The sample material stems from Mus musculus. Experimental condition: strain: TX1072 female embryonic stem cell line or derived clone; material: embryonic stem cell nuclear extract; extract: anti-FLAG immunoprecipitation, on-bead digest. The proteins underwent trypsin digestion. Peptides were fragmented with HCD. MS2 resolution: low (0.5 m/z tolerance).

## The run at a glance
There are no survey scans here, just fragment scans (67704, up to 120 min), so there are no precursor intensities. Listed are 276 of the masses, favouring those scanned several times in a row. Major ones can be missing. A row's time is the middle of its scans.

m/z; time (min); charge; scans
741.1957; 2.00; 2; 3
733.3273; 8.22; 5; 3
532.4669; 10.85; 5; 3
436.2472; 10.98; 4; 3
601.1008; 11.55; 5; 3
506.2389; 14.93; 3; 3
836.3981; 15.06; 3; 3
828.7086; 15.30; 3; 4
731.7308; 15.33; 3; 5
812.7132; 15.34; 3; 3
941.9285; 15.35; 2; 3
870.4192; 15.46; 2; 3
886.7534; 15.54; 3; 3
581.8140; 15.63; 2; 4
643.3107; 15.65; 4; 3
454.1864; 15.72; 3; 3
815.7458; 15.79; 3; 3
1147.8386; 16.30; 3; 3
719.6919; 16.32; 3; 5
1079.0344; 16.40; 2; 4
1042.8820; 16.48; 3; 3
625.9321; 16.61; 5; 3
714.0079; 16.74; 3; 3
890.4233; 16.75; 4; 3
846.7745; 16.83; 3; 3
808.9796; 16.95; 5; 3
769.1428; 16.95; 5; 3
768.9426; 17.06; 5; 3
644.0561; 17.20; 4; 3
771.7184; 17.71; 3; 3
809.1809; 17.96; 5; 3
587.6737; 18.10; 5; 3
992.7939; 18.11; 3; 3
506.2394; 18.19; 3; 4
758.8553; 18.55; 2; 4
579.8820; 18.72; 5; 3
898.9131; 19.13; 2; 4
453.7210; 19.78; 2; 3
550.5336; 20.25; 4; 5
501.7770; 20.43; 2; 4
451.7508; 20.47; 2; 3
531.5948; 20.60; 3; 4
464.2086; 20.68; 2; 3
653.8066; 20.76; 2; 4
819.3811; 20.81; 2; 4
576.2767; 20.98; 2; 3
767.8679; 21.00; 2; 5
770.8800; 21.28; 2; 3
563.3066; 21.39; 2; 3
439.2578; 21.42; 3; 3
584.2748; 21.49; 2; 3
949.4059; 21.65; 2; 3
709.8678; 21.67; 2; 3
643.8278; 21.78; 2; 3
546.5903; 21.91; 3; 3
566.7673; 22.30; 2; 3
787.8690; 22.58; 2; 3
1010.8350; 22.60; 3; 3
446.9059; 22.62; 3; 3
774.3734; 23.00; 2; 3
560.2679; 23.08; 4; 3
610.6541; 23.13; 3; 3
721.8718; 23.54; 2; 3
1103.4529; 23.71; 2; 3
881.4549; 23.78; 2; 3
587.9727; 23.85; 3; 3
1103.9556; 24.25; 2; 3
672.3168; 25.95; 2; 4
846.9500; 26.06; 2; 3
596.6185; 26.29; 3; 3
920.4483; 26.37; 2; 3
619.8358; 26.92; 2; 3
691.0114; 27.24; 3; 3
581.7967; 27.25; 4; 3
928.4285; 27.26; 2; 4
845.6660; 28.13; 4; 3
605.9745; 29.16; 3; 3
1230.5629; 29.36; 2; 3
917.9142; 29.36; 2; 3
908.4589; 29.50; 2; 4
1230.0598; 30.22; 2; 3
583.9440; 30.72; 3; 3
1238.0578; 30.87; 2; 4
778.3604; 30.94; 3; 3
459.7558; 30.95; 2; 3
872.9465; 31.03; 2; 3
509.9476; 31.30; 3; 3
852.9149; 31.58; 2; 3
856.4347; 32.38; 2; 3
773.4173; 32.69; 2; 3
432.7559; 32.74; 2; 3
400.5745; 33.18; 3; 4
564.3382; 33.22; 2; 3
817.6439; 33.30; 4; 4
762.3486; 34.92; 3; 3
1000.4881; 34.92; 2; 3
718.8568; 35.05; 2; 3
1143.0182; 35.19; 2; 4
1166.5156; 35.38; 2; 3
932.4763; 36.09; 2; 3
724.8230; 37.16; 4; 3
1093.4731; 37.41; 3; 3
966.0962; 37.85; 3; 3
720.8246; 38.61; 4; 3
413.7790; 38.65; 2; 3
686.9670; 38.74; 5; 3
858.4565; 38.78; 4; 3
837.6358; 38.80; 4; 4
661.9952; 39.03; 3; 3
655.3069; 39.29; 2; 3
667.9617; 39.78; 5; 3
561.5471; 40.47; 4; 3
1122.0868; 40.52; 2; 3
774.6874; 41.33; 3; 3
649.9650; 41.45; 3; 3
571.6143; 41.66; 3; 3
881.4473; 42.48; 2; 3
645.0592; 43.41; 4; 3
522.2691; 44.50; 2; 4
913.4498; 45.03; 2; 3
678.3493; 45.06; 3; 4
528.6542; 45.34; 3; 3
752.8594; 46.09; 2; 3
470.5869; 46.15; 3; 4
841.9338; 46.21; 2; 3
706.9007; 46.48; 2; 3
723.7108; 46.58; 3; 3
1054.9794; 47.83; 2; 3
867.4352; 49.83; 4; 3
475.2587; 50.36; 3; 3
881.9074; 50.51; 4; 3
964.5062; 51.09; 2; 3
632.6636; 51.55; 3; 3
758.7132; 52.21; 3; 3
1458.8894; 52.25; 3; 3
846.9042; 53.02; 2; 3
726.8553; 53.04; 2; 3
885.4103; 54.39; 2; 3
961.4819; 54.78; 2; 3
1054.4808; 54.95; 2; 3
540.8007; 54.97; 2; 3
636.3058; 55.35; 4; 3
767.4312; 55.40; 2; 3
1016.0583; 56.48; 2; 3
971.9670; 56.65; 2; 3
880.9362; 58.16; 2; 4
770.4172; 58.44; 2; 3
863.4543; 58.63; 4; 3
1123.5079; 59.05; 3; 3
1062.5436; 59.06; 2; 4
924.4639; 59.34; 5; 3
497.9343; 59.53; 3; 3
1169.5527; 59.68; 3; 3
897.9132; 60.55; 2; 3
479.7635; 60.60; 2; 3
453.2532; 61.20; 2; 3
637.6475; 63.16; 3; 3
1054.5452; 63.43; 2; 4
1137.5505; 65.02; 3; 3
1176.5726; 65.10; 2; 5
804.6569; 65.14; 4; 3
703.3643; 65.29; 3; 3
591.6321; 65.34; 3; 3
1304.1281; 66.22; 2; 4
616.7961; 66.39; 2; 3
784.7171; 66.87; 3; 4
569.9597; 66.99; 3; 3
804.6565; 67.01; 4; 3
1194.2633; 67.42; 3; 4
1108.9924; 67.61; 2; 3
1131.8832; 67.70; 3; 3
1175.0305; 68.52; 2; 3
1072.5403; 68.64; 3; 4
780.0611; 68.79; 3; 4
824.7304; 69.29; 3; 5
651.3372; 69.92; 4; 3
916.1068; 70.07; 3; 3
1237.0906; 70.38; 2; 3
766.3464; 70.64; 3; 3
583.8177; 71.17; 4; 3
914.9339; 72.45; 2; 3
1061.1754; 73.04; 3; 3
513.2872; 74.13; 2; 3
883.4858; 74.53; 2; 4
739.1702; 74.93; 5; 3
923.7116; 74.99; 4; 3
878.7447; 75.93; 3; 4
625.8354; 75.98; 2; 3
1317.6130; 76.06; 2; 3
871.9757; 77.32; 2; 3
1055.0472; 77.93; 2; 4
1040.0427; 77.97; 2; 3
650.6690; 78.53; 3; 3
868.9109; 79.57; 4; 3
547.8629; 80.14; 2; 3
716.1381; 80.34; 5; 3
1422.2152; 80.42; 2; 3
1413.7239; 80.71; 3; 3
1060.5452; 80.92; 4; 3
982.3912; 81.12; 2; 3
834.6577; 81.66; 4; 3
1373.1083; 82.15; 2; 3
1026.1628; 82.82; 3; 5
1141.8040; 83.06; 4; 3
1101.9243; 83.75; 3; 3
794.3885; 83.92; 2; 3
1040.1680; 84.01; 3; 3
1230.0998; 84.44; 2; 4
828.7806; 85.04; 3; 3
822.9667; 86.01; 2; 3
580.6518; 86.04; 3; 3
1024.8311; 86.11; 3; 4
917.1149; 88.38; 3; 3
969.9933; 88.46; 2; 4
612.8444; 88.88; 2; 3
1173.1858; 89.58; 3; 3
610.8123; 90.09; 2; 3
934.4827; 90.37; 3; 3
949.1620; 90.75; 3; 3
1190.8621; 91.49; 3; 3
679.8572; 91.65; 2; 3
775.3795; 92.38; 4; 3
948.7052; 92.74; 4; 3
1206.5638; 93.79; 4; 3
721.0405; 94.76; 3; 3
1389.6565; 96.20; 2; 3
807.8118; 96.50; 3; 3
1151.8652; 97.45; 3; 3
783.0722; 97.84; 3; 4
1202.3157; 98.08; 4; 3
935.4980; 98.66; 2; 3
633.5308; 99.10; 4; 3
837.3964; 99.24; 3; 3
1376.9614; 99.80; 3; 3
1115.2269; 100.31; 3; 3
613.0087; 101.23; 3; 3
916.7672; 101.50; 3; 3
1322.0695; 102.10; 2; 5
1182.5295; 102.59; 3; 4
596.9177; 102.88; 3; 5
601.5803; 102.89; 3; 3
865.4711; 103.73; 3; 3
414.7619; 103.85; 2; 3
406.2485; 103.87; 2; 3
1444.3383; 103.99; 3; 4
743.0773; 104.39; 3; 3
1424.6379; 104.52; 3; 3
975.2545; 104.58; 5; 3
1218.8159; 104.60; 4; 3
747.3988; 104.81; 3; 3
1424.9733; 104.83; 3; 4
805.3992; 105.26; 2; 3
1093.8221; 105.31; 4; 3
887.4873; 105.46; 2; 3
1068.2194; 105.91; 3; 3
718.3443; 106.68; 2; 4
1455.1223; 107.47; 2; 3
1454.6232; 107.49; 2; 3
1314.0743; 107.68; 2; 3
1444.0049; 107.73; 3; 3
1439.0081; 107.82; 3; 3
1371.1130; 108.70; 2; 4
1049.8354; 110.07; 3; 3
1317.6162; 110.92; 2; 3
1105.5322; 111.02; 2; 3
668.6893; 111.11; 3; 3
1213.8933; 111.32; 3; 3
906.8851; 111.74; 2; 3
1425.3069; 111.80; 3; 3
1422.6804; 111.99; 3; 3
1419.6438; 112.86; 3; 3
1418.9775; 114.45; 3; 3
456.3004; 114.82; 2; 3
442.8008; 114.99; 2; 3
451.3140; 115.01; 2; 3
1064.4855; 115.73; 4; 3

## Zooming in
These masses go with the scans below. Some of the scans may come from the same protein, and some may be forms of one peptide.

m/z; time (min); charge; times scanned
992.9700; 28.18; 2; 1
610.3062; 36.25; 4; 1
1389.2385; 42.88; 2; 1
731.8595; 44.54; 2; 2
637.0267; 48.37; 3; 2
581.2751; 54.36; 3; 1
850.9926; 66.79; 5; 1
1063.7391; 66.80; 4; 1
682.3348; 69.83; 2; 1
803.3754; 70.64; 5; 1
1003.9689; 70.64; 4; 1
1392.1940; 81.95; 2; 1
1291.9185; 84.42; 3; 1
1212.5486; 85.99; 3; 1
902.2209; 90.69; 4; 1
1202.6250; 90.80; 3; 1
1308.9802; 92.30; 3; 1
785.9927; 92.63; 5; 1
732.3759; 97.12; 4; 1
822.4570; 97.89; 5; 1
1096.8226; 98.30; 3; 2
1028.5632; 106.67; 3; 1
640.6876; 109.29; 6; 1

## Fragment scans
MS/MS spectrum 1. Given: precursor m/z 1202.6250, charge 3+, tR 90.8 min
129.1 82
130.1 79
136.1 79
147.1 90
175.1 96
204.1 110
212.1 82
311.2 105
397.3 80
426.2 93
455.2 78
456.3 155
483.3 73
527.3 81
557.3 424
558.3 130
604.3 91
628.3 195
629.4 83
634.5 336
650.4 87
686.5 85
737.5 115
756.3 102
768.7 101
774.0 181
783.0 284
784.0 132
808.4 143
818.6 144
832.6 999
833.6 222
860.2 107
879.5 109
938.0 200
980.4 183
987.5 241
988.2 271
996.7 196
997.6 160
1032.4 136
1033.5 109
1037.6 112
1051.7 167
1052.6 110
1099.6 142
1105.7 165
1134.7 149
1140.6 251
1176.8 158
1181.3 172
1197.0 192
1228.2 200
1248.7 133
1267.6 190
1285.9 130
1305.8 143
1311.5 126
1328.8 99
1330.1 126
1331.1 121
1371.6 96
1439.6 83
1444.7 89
Interpreted peaks: {"y1": 147.1, "y4": 456.3, "y5": 527.3, "y10": 996.7, "y13": 1371.6, "y13^2+": 686.5, "b9": 1037.6, "b11": 1267.6, "b11^2+": 634.5, "b14^2+": 783.0, "b15^2+": 832.6, "b18^2+": 988.2, "b23^2+": 1305.8, "a1 or y1-H2O": 129.1, "precursor-H2O^3+": 1197.0, "Y immonium": 136.1, "y10 M+1": 997.6}
Possible peptides:
1) RQGPPHINHDDPSLVPN(+0.98)VPYFDLPAGLMAPLVK (40%)
2) RQGPPHINHDDPSLVPNVPYFDLPAGLMAPLVK isolated at M+1 (20%)
Source protein: Calcium homeostasis endoplasmic reticulum protein (Cherp, Q8CGZ0), if the peptide is right

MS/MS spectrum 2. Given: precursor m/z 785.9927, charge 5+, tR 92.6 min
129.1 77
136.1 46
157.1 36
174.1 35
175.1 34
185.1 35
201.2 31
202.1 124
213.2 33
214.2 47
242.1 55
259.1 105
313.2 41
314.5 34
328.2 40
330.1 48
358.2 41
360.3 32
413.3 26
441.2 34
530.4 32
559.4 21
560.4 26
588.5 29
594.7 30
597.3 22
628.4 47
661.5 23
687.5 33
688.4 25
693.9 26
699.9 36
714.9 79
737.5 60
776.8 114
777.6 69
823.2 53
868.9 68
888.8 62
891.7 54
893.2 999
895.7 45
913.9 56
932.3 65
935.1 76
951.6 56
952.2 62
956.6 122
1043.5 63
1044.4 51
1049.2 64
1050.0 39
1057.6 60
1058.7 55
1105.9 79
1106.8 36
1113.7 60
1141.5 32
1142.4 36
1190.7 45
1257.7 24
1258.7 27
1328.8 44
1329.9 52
Interpreted peaks: {"y8": 956.6, "y18^2+": 1049.2, "b2": 202.1, "b3": 259.1, "b4": 358.2, "y1-H2O": 129.1, "b2-NH3": 185.1, "b3-NH3": 242.1, "a2": 174.1}
Possible peptides:
1) NSGVPDDIFKLDDLSVLDLSHNQLTECPRELENAK isolated at M+1 (85%)
Source protein: Protein flightless-1 homolog (Flii, Q9JJ28)

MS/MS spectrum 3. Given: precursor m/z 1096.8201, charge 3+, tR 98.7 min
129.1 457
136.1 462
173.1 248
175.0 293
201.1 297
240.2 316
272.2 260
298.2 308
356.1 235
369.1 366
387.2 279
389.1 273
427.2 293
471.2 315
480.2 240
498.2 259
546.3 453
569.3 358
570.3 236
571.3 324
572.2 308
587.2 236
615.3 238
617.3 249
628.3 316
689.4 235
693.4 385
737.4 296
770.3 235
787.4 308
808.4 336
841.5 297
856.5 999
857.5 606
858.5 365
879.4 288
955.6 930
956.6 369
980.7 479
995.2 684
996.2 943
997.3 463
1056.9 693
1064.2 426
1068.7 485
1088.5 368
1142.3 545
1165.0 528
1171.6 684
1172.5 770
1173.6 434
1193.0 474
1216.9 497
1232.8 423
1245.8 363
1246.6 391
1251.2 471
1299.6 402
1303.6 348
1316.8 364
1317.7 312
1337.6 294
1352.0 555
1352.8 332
Interpreted peaks: {"y1": 175.0, "y4": 546.3, "y5": 693.4, "y6": 856.5, "y7": 955.6, "y8": 1068.7, "y9": 1171.6, "y10": 1299.6, "y22^2+": 1352.0, "b6": 587.2, "b8": 787.4, "b22^2+": 1216.9, "b3-H2O": 298.2, "b4-H2O": 427.2, "b5-H2O": 498.2, "b8-NH3": 770.3, "Y immonium": 136.1, "y6 M+1": 857.5, "y7 M+1": 956.6}
Possible peptides:
1) EGEEAAAEAEEKQPEEDFQCIVYFWQGR (90%)
Source protein: Protein flightless-1 homolog (Flii, Q9JJ28)

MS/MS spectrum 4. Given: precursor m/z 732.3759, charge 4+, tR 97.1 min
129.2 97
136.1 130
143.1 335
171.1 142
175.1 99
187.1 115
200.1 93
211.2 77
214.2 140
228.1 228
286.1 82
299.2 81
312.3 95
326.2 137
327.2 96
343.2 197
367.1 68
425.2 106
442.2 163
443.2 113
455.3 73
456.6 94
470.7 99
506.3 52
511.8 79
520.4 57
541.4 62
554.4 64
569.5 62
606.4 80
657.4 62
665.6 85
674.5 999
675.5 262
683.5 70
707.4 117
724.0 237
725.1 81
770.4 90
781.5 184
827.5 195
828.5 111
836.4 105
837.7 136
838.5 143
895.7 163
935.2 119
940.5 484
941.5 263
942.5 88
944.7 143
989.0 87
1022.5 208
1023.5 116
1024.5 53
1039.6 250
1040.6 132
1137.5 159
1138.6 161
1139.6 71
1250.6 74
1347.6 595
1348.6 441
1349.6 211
Interpreted peaks: {"y1": 175.1, "y2": 312.3, "y3": 443.2, "y4": 606.4, "y5": 707.4, "y6": 836.4, "y7": 1022.5, "y7^2+": 511.8, "y8": 1137.5, "y8^2+": 569.5, "y9": 1250.6, "y10": 1347.6, "y11^2+": 724.0, "y15^2+": 944.7, "b2": 171.1, "b3": 286.1, "b8": 827.5, "b9": 940.5, "b9^2+": 470.7, "b10": 1039.6, "b10^2+": 520.4, "b11": 1138.6, "b13^2+": 683.5, "b17^2+": 895.7, "y3-H2O": 425.2, "a2": 143.1, "y10^2+ or b13-H2O^2+": 674.5, "y12^2+ or b15-H2O^2+": 781.5, "Y immonium": 136.1, "b8 M+1": 828.5, "b9 M+1": 941.5, "y7 M+1": 1023.5, "b10 M+1": 1040.6, "b11 M+1": 1139.6, "y10 M+1": 1348.6}
Possible peptides:
1) GIDAEKVNLVVNLDVPLDWETYMHR (99%)
Source protein: Probable ATP-dependent RNA helicase DDX20 (Ddx20, Q9JJY4)

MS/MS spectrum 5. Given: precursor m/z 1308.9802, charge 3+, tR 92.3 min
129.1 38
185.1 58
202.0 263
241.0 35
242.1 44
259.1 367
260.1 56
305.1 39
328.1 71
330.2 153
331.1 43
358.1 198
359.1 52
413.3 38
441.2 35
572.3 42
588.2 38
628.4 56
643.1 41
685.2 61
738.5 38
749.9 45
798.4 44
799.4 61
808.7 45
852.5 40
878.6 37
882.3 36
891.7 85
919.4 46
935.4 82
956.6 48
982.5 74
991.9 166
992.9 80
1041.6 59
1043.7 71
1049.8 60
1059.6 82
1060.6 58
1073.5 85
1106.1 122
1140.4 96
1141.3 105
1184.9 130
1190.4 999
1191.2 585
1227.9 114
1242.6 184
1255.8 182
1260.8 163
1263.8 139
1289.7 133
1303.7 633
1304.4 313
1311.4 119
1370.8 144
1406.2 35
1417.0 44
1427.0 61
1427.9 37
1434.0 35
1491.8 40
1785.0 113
Interpreted peaks: {"y8": 956.6, "y9": 1059.6, "y11": 1289.7, "y15^2+": 891.7, "y16^2+": 935.4, "y17^2+": 991.9, "y25^2+": 1427.0, "y31^3+": 1190.4, "b2": 202.0, "b3": 259.1, "b4": 358.1, "b7": 685.2, "b8": 798.4, "b10": 1073.5, "b21^2+": 1141.3, "y1-H2O": 129.1, "y9-H2O": 1041.6, "y17-H2O^2+": 982.5, "b2-NH3": 185.1, "b3-H2O": 241.0, "b3-NH3": 242.1, "a4": 330.2, "b4 M+1": 359.1, "y9 M+1": 1060.6}
Possible peptides:
1) NSGVPDDIFKLDDLSVLDLSHNQLTECPRELENAK (90%)
Source protein: Protein flightless-1 homolog (Flii, Q9JJ28)

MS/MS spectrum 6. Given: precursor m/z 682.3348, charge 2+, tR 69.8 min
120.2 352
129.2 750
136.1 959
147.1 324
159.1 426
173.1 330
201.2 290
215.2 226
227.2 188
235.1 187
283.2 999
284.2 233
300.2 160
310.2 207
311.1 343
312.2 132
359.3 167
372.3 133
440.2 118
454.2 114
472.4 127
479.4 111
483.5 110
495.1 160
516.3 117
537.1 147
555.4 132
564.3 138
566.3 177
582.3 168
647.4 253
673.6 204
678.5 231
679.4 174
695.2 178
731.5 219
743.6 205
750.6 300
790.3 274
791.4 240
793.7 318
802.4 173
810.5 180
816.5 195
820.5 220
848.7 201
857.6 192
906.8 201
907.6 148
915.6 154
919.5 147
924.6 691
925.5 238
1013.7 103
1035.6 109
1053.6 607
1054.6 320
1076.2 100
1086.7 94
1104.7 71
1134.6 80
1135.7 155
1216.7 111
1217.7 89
Interpreted peaks: {"y1": 147.1, "y3": 359.3, "y4": 472.4, "y8": 924.6, "y9": 1053.6, "y10": 1216.7, "b2": 311.1, "b3": 440.2, "b9": 1104.7, "y1-H2O": 129.2, "y9-H2O": 1035.6, "a2": 283.2, "precursor-H2O^2+": 673.6, "Y immonium": 136.1, "y8 M+1": 925.5, "y9 M+1": 1054.6}
Possible peptides:
1) FYEADCYIVLK (99%)
Source protein: Protein flightless-1 homolog (Flii, Q9JJ28)

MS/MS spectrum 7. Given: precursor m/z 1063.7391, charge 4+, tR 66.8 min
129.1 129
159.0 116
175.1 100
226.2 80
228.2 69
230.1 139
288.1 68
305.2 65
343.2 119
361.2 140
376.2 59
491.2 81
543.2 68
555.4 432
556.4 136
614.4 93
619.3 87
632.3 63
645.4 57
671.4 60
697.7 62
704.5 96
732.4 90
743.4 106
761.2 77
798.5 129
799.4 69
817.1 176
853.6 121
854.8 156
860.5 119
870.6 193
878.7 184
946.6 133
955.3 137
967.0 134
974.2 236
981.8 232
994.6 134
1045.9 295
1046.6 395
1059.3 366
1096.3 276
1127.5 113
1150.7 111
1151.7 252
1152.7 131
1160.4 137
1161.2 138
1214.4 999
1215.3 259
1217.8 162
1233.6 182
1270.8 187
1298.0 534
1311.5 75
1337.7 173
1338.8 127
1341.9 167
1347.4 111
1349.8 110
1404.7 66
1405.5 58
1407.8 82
Interpreted peaks: {"y1": 175.1, "y2": 288.1, "y5": 555.4, "y7": 798.5, "y12": 1407.8, "y12^2+": 704.5, "y14^2+": 817.1, "y18^2+": 1045.9, "y18^3+": 697.7, "y20^2+": 1160.4, "y21^2+": 1217.8, "y24^2+": 1404.7, "y28^3+": 1127.5, "y33^3+": 1298.0, "b2": 230.1, "b3": 361.2, "b7": 743.4, "b16^2+": 967.0, "y23-H2O^2+": 1337.7, "b3-H2O": 343.2, "b23-H2O^2+": 1349.8, "precursor-H2O^4+": 1059.3, "W immonium": 159.0, "y5 M+1": 556.4, "y7 M+1": 799.4}
Possible peptides:
1) TKMPGEVQEEEWDEEDEVEEEAPKPDHFIQDPAVLR isolated at M+1 (65%)
2) TKMPGEVQEEEWDEEDEVEEEAPKPDHFIQ(+0.98)DPAVLR (15%)
Source protein: Activating signal cointegrator 1 complex subunit 2 (Ascc2, Q91WR3), if the peptide is right

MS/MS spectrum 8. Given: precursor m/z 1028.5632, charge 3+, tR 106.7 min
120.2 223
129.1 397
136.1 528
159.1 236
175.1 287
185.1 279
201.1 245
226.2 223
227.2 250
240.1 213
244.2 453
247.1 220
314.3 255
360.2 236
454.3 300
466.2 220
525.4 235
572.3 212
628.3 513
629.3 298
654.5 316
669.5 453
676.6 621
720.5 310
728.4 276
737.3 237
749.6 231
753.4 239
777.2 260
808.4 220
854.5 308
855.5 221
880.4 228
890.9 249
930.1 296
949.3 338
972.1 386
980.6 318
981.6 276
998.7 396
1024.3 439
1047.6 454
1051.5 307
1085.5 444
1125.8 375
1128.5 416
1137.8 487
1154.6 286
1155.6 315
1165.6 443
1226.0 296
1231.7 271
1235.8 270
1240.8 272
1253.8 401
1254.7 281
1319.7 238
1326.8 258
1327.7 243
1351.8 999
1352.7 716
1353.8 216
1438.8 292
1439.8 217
Interpreted peaks: -
Possible peptides: no confident match

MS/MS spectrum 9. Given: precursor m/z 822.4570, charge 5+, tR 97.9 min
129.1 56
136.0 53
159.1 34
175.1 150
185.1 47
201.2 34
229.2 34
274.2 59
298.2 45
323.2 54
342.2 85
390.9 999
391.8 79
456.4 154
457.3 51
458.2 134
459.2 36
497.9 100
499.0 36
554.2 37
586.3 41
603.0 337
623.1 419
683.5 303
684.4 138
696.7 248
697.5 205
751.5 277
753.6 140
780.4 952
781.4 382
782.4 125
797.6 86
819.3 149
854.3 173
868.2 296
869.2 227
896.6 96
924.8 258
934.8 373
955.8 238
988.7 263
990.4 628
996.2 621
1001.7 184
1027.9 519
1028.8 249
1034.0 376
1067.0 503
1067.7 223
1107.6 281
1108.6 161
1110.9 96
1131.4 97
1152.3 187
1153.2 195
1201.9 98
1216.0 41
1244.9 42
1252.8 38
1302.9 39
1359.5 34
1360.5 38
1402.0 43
Interpreted peaks: {"y1": 175.1, "y4": 458.2, "y5": 586.3, "y6": 683.5, "y6^2+": 342.2, "y7": 780.4, "y7^2+": 390.9, "y8^2+": 456.4, "y15^2+": 854.3, "y20^2+": 1131.4, "y23^2+": 1302.9, "y24^2+": 1359.5, "y25^3+": 955.8, "y26^3+": 1001.7, "b2^2+": 136.0, "b9^2+": 497.9, "b10": 1107.6, "b10^2+": 554.2, "b11": 1244.9, "b11^2+": 623.1, "b12^2+": 696.7, "b15^2+": 868.2, "b16^2+": 924.8, "b17^2+": 988.7, "b20^2+": 1152.3, "b21^2+": 1201.9, "b23^3+": 896.6, "b24^3+": 934.8, "b26^3+": 996.2, "b27^3+": 1034.0, "y19^2+ or b28^3+": 1067.0, "y4 M+1": 459.2, "y6 M+1": 684.4, "y7 M+1": 781.4, "b10 M+1": 1108.6}
Possible peptides:
1) NRLVTLPEAIHFLTEIQVLDVRENPSLVMPPKPADR (99%)
Source protein: Protein flightless-1 homolog (Flii, Q9JJ28)

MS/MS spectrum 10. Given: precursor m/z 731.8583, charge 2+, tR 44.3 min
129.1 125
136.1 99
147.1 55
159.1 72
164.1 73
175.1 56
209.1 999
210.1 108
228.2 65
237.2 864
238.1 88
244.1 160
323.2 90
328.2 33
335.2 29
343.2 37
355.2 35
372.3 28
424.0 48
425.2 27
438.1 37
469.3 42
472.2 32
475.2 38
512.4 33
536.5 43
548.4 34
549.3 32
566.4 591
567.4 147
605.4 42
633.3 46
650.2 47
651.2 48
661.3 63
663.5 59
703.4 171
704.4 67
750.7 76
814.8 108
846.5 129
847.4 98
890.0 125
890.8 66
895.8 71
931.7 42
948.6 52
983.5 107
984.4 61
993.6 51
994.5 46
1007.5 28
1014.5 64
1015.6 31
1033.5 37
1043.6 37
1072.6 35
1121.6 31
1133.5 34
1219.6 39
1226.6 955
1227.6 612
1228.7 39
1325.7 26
Interpreted peaks: {"y1": 147.1, "y2": 244.1, "y3": 372.3, "y4": 469.3, "y5": 566.4, "y8": 1014.5, "y10": 1226.6, "y11": 1325.7, "y11^2+": 663.5, "b2": 237.2, "b10": 1219.6, "y1-H2O": 129.1, "y3-NH3": 355.2, "y5-H2O": 548.4, "a2": 209.1, "W immonium": 159.1, "y5 M+1": 567.4, "y8 M+1": 1015.6, "y10 M+1": 1227.6}
Possible peptides:
1) HVPDDFWPPQPK (99%)
Source protein: Protein flightless-1 homolog (Flii, Q9JJ28)

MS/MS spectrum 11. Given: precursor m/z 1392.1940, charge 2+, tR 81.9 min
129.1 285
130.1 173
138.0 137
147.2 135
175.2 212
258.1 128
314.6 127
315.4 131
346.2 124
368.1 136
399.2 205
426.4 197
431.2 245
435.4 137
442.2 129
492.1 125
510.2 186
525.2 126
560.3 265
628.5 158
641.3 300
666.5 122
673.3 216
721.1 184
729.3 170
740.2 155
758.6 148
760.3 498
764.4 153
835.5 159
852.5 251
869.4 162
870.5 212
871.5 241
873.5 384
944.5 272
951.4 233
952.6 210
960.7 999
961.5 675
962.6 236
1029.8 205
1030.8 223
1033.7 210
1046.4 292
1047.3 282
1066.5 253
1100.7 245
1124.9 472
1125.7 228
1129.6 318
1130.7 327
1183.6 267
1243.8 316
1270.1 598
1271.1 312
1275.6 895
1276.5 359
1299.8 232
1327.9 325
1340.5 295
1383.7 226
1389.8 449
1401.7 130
Interpreted peaks: {"y1": 175.2, "y3": 431.2, "y4": 560.3, "y5": 673.3, "y6": 760.3, "y7": 873.5, "y8": 944.5, "y11": 1275.6, "y12": 1389.8, "y24^2+": 1327.9, "b3": 315.4, "b4-NH3": 399.2, "b6-H2O": 641.3, "b7-NH3": 729.3, "b11-H2O": 1100.7, "y11 M+1": 1276.5}
Possible peptides:
1) QSVTENSGTTIIYNPYAALSIEQQR (90%)
Source protein: Probable ATP-dependent RNA helicase DHX35 (Dhx35, A2ACQ1)

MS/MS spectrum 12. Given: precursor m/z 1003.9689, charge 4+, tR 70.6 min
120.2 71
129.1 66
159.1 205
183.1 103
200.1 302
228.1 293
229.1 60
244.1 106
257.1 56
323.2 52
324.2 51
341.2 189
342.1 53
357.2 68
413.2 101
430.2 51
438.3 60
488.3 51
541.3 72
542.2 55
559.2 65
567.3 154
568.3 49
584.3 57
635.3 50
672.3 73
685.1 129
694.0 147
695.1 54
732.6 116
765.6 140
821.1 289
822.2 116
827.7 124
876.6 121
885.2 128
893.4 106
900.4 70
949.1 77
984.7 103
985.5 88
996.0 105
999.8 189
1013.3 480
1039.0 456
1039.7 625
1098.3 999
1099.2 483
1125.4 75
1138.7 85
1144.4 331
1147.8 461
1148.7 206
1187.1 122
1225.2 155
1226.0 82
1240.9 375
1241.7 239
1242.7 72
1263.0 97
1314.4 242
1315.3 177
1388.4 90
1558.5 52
Interpreted peaks: {"y3": 413.2, "y4": 541.3, "y5": 672.3, "y13^2+": 821.1, "y14^2+": 885.2, "y15^2+": 949.1, "y16^2+": 984.7, "y17^2+": 1013.3, "y19^2+": 1098.3, "y19^3+": 732.6, "y20^2+": 1147.8, "y20^3+": 765.6, "y21^2+": 1240.9, "y21^3+": 827.7, "y22^2+": 1314.4, "y22^3+": 876.6, "y26^3+": 1039.0, "y31^3+": 1225.2, "y32^3+": 1263.0, "b2": 228.1, "b3": 341.2, "b5": 584.3, "b10": 1125.4, "b12^2+": 694.0, "y20-H2O^2+": 1138.7, "b3-H2O": 323.2, "b4-NH3": 438.3, "b5-NH3": 567.3, "a2": 200.1, "b21^2+ or y30^3+": 1187.1, "precursor-H2O^4+": 999.8, "F immonium": 120.2, "W immonium": 159.1, "b5-NH3 M+1": 568.3}
Possible peptides:
1) QVINEGEEPENFFWVGIGAQKPYDDDAEYMKHTR (99%)
Source protein: Protein flightless-1 homolog (Flii, Q9JJ28)

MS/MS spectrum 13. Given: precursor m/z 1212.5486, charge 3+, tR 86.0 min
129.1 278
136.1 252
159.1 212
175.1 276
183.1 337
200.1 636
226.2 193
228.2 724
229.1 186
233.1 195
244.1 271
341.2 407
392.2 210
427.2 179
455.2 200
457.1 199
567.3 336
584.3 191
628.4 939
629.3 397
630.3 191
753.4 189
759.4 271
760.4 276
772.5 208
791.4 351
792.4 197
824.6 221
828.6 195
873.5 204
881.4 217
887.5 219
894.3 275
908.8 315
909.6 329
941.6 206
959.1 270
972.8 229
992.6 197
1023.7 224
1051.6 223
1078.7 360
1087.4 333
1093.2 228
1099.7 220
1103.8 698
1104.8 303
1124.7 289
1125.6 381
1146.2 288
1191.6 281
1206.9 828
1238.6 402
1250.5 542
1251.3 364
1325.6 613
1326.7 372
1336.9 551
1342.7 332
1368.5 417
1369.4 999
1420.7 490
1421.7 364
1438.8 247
Interpreted peaks: {"y3": 457.1, "y6": 772.5, "y7": 887.5, "y16^2+": 908.8, "y18^2+": 1051.6, "y23^2+": 1368.5, "b2": 228.2, "b3": 341.2, "b4": 455.2, "b5": 584.3, "b10": 1125.6, "b18^2+": 1023.7, "y1-H2O": 129.1, "b5-NH3": 567.3, "b7-NH3": 753.4, "b8-H2O": 881.4, "a2": 200.1, "Y immonium": 136.1, "W immonium": 159.1}
Possible peptides:
1) QVINEGEEPENFFWVGIGAQKPYDDDAEYM(+15.99)K isolated at M+1 (85%)
Source protein: Protein flightless-1 homolog (Flii, Q9JJ28)

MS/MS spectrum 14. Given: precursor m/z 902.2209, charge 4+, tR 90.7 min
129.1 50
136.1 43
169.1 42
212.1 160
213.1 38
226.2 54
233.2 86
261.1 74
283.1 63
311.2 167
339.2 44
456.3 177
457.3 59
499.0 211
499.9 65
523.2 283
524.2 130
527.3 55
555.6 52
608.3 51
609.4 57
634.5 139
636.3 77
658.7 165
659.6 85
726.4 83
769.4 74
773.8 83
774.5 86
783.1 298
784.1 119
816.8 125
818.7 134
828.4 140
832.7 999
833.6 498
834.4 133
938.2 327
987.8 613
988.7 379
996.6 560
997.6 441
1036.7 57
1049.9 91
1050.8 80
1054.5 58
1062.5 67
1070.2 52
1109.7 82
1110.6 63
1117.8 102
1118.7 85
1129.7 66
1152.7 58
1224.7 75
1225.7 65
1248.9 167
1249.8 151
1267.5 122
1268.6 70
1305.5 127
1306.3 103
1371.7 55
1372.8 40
Interpreted peaks: {"y4": 456.3, "y5": 527.3, "y8": 828.4, "y10": 996.6, "y10^2+": 499.0, "y11": 1109.7, "y12": 1224.7, "y13": 1371.7, "y15^2+": 816.8, "b10": 1152.7, "b11": 1267.5, "b11^2+": 634.5, "b13^2+": 726.4, "b14^2+": 783.1, "b15^2+": 832.7, "b17^2+": 938.2, "b18^2+": 987.8, "b19^2+": 1036.7, "b23^2+": 1305.5, "b7-NH3": 769.4, "Y immonium": 136.1, "y4 M+1": 457.3, "y10 M+1": 997.6, "y11 M+1": 1110.6, "y12 M+1": 1225.7, "b11 M+1": 1268.6, "y13 M+1": 1372.8}
Possible peptides:
1) RQGPPHINHDDPSLVPN(+0.98)VPYFDLPAGLMAPLVK (65%)
Source protein: Calcium homeostasis endoplasmic reticulum protein (Cherp, Q8CGZ0), if the peptide is right

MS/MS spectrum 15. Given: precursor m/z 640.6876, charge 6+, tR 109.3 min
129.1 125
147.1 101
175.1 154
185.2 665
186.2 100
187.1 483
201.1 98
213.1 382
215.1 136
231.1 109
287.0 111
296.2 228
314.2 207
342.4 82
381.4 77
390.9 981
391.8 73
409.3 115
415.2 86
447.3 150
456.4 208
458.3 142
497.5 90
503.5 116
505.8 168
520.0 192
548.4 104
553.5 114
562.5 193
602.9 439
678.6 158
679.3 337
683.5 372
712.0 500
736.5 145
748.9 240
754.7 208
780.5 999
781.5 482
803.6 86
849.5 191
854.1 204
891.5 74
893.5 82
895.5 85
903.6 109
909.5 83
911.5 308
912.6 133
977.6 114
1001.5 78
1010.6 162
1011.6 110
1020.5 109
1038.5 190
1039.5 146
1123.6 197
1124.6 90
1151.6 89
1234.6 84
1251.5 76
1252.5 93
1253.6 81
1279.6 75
Interpreted peaks: {"y1": 175.1, "y4": 458.3, "y6": 683.5, "y6^2+": 342.4, "y7": 780.5, "y7^2+": 390.9, "y8": 911.5, "y8^2+": 456.4, "y9": 1010.6, "y9^2+": 505.8, "y10": 1123.6, "y10^2+": 562.5, "y19^3+": 712.0, "y20^3+": 754.7, "y22^2+": 1252.5, "y26^3+": 1001.5, "b2": 213.1, "b3": 314.2, "b11": 1234.6, "b27^3+": 1020.5, "y8-H2O": 893.5, "b3-H2O": 296.2, "b4-H2O": 409.3, "a2": 185.2, "y7 M+1": 781.5, "y8 M+1": 912.6, "y9 M+1": 1011.6, "y10 M+1": 1124.6}
Possible peptides:
1) LVTLPEAIHFLTEIQVLDVRENPSLVMPPKPADR isolated at M+1 (70%)
2) LVTLPEAIHFLTEIQ(+0.98)VLDVRENPSLVMPPKPADR (10%)
Source protein: Protein flightless-1 homolog (Flii, Q9JJ28), if the peptide is right

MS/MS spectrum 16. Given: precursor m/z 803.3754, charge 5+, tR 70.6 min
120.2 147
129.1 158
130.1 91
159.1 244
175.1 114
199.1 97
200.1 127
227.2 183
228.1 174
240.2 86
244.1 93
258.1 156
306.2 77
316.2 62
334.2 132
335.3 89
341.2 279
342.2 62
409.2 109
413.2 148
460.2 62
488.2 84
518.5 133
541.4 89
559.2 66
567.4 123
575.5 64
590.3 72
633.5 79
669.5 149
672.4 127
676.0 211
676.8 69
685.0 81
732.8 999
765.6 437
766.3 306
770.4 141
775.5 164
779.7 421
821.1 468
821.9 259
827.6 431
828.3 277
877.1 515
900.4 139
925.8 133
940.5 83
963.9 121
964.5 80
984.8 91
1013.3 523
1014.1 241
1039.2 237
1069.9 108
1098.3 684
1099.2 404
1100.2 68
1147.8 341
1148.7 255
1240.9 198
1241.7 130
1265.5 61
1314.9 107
Same neutral mass as scan 12, in a different charge state and at about the same time. Recurring here: that scan's y17^2+, y19^2+, y19^3+, y20^2+, y20^3+, y21^2+, y21^3+ and y26^3+.
Interpreted peaks: {"y1": 175.1, "y3": 413.2, "y4": 541.4, "y5": 672.4, "y7": 964.5, "y8^2+": 518.5, "y10": 1265.5, "y10^2+": 633.5, "y13^2+": 821.1, "y16^2+": 984.8, "y17^2+": 1013.3, "y17^3+": 676.0, "y18^2+": 1069.9, "y19^2+": 1098.3, "y19^3+": 732.8, "y20^2+": 1147.8, "y20^3+": 765.6, "y21^2+": 1240.9, "y21^3+": 827.6, "y23^3+": 925.8, "y24^3+": 963.9, "y26^3+": 1039.2, "b3": 341.2, "b7": 770.4, "y2-H2O": 258.1, "b5-NH3": 567.4, "a2": 200.1, "F immonium": 120.2, "W immonium": 159.1}
Possible peptides:
1) QVINEGEEPENFFWVGIGAQKPYDDDAEYMKHTR (99%)
Source protein: Protein flightless-1 homolog (Flii, Q9JJ28)

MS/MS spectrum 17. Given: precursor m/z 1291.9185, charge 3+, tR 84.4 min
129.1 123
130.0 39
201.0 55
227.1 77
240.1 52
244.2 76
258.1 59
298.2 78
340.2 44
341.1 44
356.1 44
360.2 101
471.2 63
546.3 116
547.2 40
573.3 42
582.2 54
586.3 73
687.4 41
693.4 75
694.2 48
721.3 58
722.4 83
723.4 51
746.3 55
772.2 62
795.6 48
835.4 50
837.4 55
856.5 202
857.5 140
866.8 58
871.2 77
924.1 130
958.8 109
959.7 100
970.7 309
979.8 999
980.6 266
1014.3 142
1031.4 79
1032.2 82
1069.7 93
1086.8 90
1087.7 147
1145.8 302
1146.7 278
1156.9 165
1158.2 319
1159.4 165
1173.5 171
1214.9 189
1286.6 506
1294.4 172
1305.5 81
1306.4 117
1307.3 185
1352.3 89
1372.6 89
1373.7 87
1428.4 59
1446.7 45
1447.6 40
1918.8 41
Against scan 3, this peptide measures about 585.30 Da heavier. Recurring here: scan 3's y4, y5 and y6. Shifted by that mass: that scan's b8 to 1372.6 (b14 here).
Interpreted peaks: {"y3": 360.2, "y4": 546.3, "y5": 693.4, "y6": 856.5, "y11": 1446.7, "y15^2+": 958.8, "y17^2+": 1086.8, "b6": 586.3, "b8": 772.2, "b14": 1372.6, "b15^2+": 722.4, "b19^2+": 979.8, "b22^2+": 1156.9, "y21-H2O^2+": 1307.3, "b4-H2O": 341.1, "b19-H2O^2+": 970.7, "b23^2+ or b32^3+": 1214.9, "y4 M+1": 547.2, "y6 M+1": 857.5, "b14 M+1": 1373.7, "y11 M+1": 1447.6}
Possible peptides:
1) ASAEAREGEEAAAEAEEKQPEEDFQCIVYFWQGR (90%)
Source protein: Protein flightless-1 homolog (Flii, Q9JJ28)

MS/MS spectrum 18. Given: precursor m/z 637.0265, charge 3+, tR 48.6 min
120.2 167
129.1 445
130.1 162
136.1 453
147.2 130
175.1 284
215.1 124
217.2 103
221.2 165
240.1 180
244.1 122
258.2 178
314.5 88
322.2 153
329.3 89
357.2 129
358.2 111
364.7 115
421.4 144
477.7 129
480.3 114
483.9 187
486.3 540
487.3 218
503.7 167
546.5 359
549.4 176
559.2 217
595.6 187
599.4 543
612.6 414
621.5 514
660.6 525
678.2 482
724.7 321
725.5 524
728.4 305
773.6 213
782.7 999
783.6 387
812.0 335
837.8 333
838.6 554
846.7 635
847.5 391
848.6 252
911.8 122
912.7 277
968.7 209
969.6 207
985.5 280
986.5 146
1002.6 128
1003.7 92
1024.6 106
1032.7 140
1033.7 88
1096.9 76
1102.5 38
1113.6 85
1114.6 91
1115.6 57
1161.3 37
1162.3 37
Interpreted peaks: -
Possible peptides: unidentified

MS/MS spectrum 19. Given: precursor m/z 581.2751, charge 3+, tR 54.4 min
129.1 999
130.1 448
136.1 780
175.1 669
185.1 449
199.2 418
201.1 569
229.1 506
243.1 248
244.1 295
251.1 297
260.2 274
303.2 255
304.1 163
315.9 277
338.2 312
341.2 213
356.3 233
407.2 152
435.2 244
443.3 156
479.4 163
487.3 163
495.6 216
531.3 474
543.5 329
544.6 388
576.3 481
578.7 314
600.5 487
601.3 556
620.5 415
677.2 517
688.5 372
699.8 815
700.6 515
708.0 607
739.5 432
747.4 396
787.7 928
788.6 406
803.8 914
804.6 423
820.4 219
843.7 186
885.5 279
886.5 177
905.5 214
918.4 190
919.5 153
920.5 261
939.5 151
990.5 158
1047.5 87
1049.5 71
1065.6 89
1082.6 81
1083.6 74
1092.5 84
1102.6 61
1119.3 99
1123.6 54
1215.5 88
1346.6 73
Interpreted peaks: {"y1": 175.1, "y2": 338.2, "y3": 435.2, "y5": 677.2, "y7": 939.5, "y9^2+": 601.3, "b2": 244.1, "b6": 688.5, "b8": 918.4, "b9": 1065.6, "b9-H2O": 1047.5, "Y immonium": 136.1}
Possible peptides:
1) ENIIAFDDM(+15.99)IEPYR (99%)
Source protein: Solute carrier family 12 member 2 (Slc12a2, P55012)

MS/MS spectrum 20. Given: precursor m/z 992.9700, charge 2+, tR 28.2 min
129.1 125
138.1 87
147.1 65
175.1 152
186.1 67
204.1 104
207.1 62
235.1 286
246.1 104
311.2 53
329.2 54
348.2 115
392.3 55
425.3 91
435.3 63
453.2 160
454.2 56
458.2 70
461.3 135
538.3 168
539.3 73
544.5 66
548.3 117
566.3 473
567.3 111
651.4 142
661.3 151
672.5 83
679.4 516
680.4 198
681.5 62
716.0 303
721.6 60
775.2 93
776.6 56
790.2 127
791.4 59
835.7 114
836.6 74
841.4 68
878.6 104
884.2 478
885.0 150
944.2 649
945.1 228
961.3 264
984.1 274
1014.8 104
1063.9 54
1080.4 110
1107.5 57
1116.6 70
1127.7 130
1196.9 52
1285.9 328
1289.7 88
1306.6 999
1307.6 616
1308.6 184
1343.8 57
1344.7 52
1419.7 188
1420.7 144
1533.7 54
Interpreted peaks: {"y1": 147.1, "y8": 878.6, "y10": 1080.4, "y12": 1306.6, "y13": 1419.7, "y15^2+": 835.7, "y16^2+": 884.2, "b4": 453.2, "b5": 566.3, "b6": 679.4, "b7": 776.6, "b10": 1107.5, "y1-H2O": 129.1, "b4-H2O": 435.3, "b5-H2O": 548.3, "b6-H2O": 661.3, "a4": 425.3, "a5": 538.3, "a6": 651.4, "precursor-H2O^2+": 984.1, "b4 M+1": 454.2, "b5 M+1": 567.3, "b6 M+1": 680.4, "y12 M+1": 1307.6, "y13 M+1": 1420.7}
Possible peptides:
1) MSPHLLPESDVNEQSSSK (99%)
Source protein: Processing of 1, ribonuclease P/MRP family, (S. cerevisiae) (Pop1, Q8K205)

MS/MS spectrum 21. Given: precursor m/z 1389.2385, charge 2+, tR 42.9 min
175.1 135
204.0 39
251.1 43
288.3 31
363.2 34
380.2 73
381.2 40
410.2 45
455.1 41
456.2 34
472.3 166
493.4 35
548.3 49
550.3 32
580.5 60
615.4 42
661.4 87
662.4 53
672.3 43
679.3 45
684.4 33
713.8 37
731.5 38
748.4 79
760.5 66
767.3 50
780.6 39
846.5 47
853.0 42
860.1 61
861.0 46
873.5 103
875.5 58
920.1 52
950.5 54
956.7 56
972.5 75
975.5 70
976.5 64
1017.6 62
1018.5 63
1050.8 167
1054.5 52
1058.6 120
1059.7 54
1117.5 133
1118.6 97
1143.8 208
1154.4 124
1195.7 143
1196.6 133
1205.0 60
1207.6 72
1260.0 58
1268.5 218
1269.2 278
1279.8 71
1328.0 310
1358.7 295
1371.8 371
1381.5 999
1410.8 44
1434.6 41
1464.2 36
Interpreted peaks: {"y1": 175.1, "y2": 288.3, "y4": 472.3, "y6": 672.3, "y10": 1058.6, "y11": 1195.7, "y23^2+": 1268.5, "b3": 380.2, "b4": 493.4, "b6": 679.3, "b9": 1017.6, "b10": 1154.4, "b6-H2O": 661.4, "b7-H2O": 748.4, "a8": 875.5, "y10 M+1": 1059.7, "y11 M+1": 1196.6}
Possible peptides:
1) LEHLSVSHNHLTTLHGELSSLPSLR (99%)
Source protein: Protein flightless-1 homolog (Flii, Q9JJ28)

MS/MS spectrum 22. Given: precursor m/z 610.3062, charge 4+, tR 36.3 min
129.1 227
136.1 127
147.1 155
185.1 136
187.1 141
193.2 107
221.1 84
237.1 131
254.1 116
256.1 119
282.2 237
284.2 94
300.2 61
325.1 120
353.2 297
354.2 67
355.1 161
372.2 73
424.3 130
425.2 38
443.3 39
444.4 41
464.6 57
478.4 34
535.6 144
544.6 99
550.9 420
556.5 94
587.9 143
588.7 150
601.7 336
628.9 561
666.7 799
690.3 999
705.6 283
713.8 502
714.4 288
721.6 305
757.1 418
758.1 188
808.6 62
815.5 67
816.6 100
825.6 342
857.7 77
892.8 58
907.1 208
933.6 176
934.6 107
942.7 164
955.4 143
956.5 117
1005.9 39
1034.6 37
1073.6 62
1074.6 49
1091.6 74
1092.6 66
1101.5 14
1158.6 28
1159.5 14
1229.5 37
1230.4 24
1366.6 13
Interpreted peaks: {"y1": 147.1, "y2": 284.2, "y4^2+": 256.1, "y9^2+": 535.6, "y13^2+": 721.6, "y14^2+": 757.1, "y15^2+": 825.6, "y15^3+": 550.9, "y16^2+": 907.1, "y17^2+": 942.7, "y17^3+": 628.9, "y18^3+": 666.7, "y19^2+": 1034.6, "y19^3+": 690.3, "y20^3+": 713.8, "b2": 187.1, "b3": 300.2, "y1-H2O": 129.1, "y12-H2O": 1366.6, "y15-H2O^2+": 816.6, "y17-H2O^2+": 933.6, "b3-H2O": 282.2, "b4-H2O": 353.2, "b5-H2O": 424.3, "b19-H2O^2+": 955.4, "Y immonium": 136.1, "b4-H2O M+1": 354.2, "b5-H2O M+1": 425.2}
Possible peptides:
1) EGLAALAYHAGLSDSARDEVQHK (99%)
Source protein: RecQ-like DNA helicase BLM (Blm, O88700)

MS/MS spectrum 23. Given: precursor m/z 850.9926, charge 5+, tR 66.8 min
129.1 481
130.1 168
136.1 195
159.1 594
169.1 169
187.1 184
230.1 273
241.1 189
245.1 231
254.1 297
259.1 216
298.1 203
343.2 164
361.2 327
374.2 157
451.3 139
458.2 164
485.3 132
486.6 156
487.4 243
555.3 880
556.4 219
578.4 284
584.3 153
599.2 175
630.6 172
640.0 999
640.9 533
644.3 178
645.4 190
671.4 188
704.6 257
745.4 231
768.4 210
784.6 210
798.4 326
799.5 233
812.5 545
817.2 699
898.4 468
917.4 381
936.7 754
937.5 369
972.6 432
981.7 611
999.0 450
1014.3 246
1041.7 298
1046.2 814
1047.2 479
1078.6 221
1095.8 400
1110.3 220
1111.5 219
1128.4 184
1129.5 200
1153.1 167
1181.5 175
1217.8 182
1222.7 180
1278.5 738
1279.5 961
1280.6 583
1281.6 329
Interpreted peaks: {"y5": 555.3, "y7": 798.4, "y12^2+": 704.6, "y14^2+": 817.2, "y18^2+": 1046.2, "y19^2+": 1095.8, "y21^2+": 1217.8, "y23^3+": 898.4, "y24^3+": 936.7, "b2": 230.1, "b3": 361.2, "b6": 644.3, "b10": 1129.5, "b3-H2O": 343.2, "y4 or b4": 458.2, "y26^3+ or y9-NH3": 1041.7, "W immonium": 159.1, "y5 M+1": 556.4}
Possible peptides:
1) TKMPGEVQEEEWDEEDEVEEEAPKPDHFIQDPAVLR (90%)
Source protein: Activating signal cointegrator 1 complex subunit 2 (Ascc2, Q91WR3)

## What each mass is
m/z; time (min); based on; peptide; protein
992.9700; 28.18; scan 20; MSPHLLPESDVNEQSSSK; Pop1
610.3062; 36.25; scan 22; EGLAALAYHAGLSDSARDEVQHK; Blm
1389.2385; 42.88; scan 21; LEHLSVSHNHLTTLHGELSSLPSLR; Flii
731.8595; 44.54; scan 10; HVPDDFWPPQPK; Flii
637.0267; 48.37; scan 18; no label; -
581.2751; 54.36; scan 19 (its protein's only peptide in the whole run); ENIIAFDDM(+15.99)IEPYR; Slc12a2 (rests on one peptide)
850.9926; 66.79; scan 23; TKMPGEVQEEEWDEEDEVEEEAPKPDHFIQDPAVLR; Ascc2
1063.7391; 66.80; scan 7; TKMPGEVQEEEWDEEDEVEEEAPKPDHFIQDPAVLR isolated at M+1 (uncertain); Ascc2, if the peptide is right
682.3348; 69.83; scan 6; FYEADCYIVLK; Flii
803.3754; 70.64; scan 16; QVINEGEEPENFFWVGIGAQKPYDDDAEYMKHTR; Flii
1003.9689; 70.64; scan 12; QVINEGEEPENFFWVGIGAQKPYDDDAEYMKHTR; Flii
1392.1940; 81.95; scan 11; QSVTENSGTTIIYNPYAALSIEQQR; Dhx35
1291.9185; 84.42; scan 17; ASAEAREGEEAAAEAEEKQPEEDFQCIVYFWQGR; Flii
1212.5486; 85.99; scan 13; QVINEGEEPENFFWVGIGAQKPYDDDAEYM(+15.99)K isolated at M+1; Flii
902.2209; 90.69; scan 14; RQGPPHINHDDPSLVPN(+0.98)VPYFDLPAGLMAPLVK (uncertain); Cherp, if the peptide is right
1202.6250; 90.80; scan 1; RQGPPHINHDDPSLVPN(+0.98)VPYFDLPAGLMAPLVK (only a guess); Cherp, if the peptide is right
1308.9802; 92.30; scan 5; NSGVPDDIFKLDDLSVLDLSHNQLTECPRELENAK; Flii
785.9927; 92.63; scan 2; NSGVPDDIFKLDDLSVLDLSHNQLTECPRELENAK isolated at M+1; Flii
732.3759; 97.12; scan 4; GIDAEKVNLVVNLDVPLDWETYMHR; Ddx20
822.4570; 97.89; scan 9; NRLVTLPEAIHFLTEIQVLDVRENPSLVMPPKPADR; Flii
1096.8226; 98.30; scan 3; EGEEAAAEAEEKQPEEDFQCIVYFWQGR; Flii
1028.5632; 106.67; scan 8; no label; -
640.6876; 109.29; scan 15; LVTLPEAIHFLTEIQVLDVRENPSLVMPPKPADR isolated at M+1 (uncertain); Flii, if the peptide is right

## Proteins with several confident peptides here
- Scans 2, 3, 5, 6, 9, 10, 12, 13, 16, 17 and 21: 9 peptides of Protein flightless-1 homolog (Flii, Q9JJ28). These scans cover residues 58-82, 93-127, 350-385, 522-532, 716-727, 959-992 and 1134-1167 of its 1271 residues. Scan 15 may belong here too.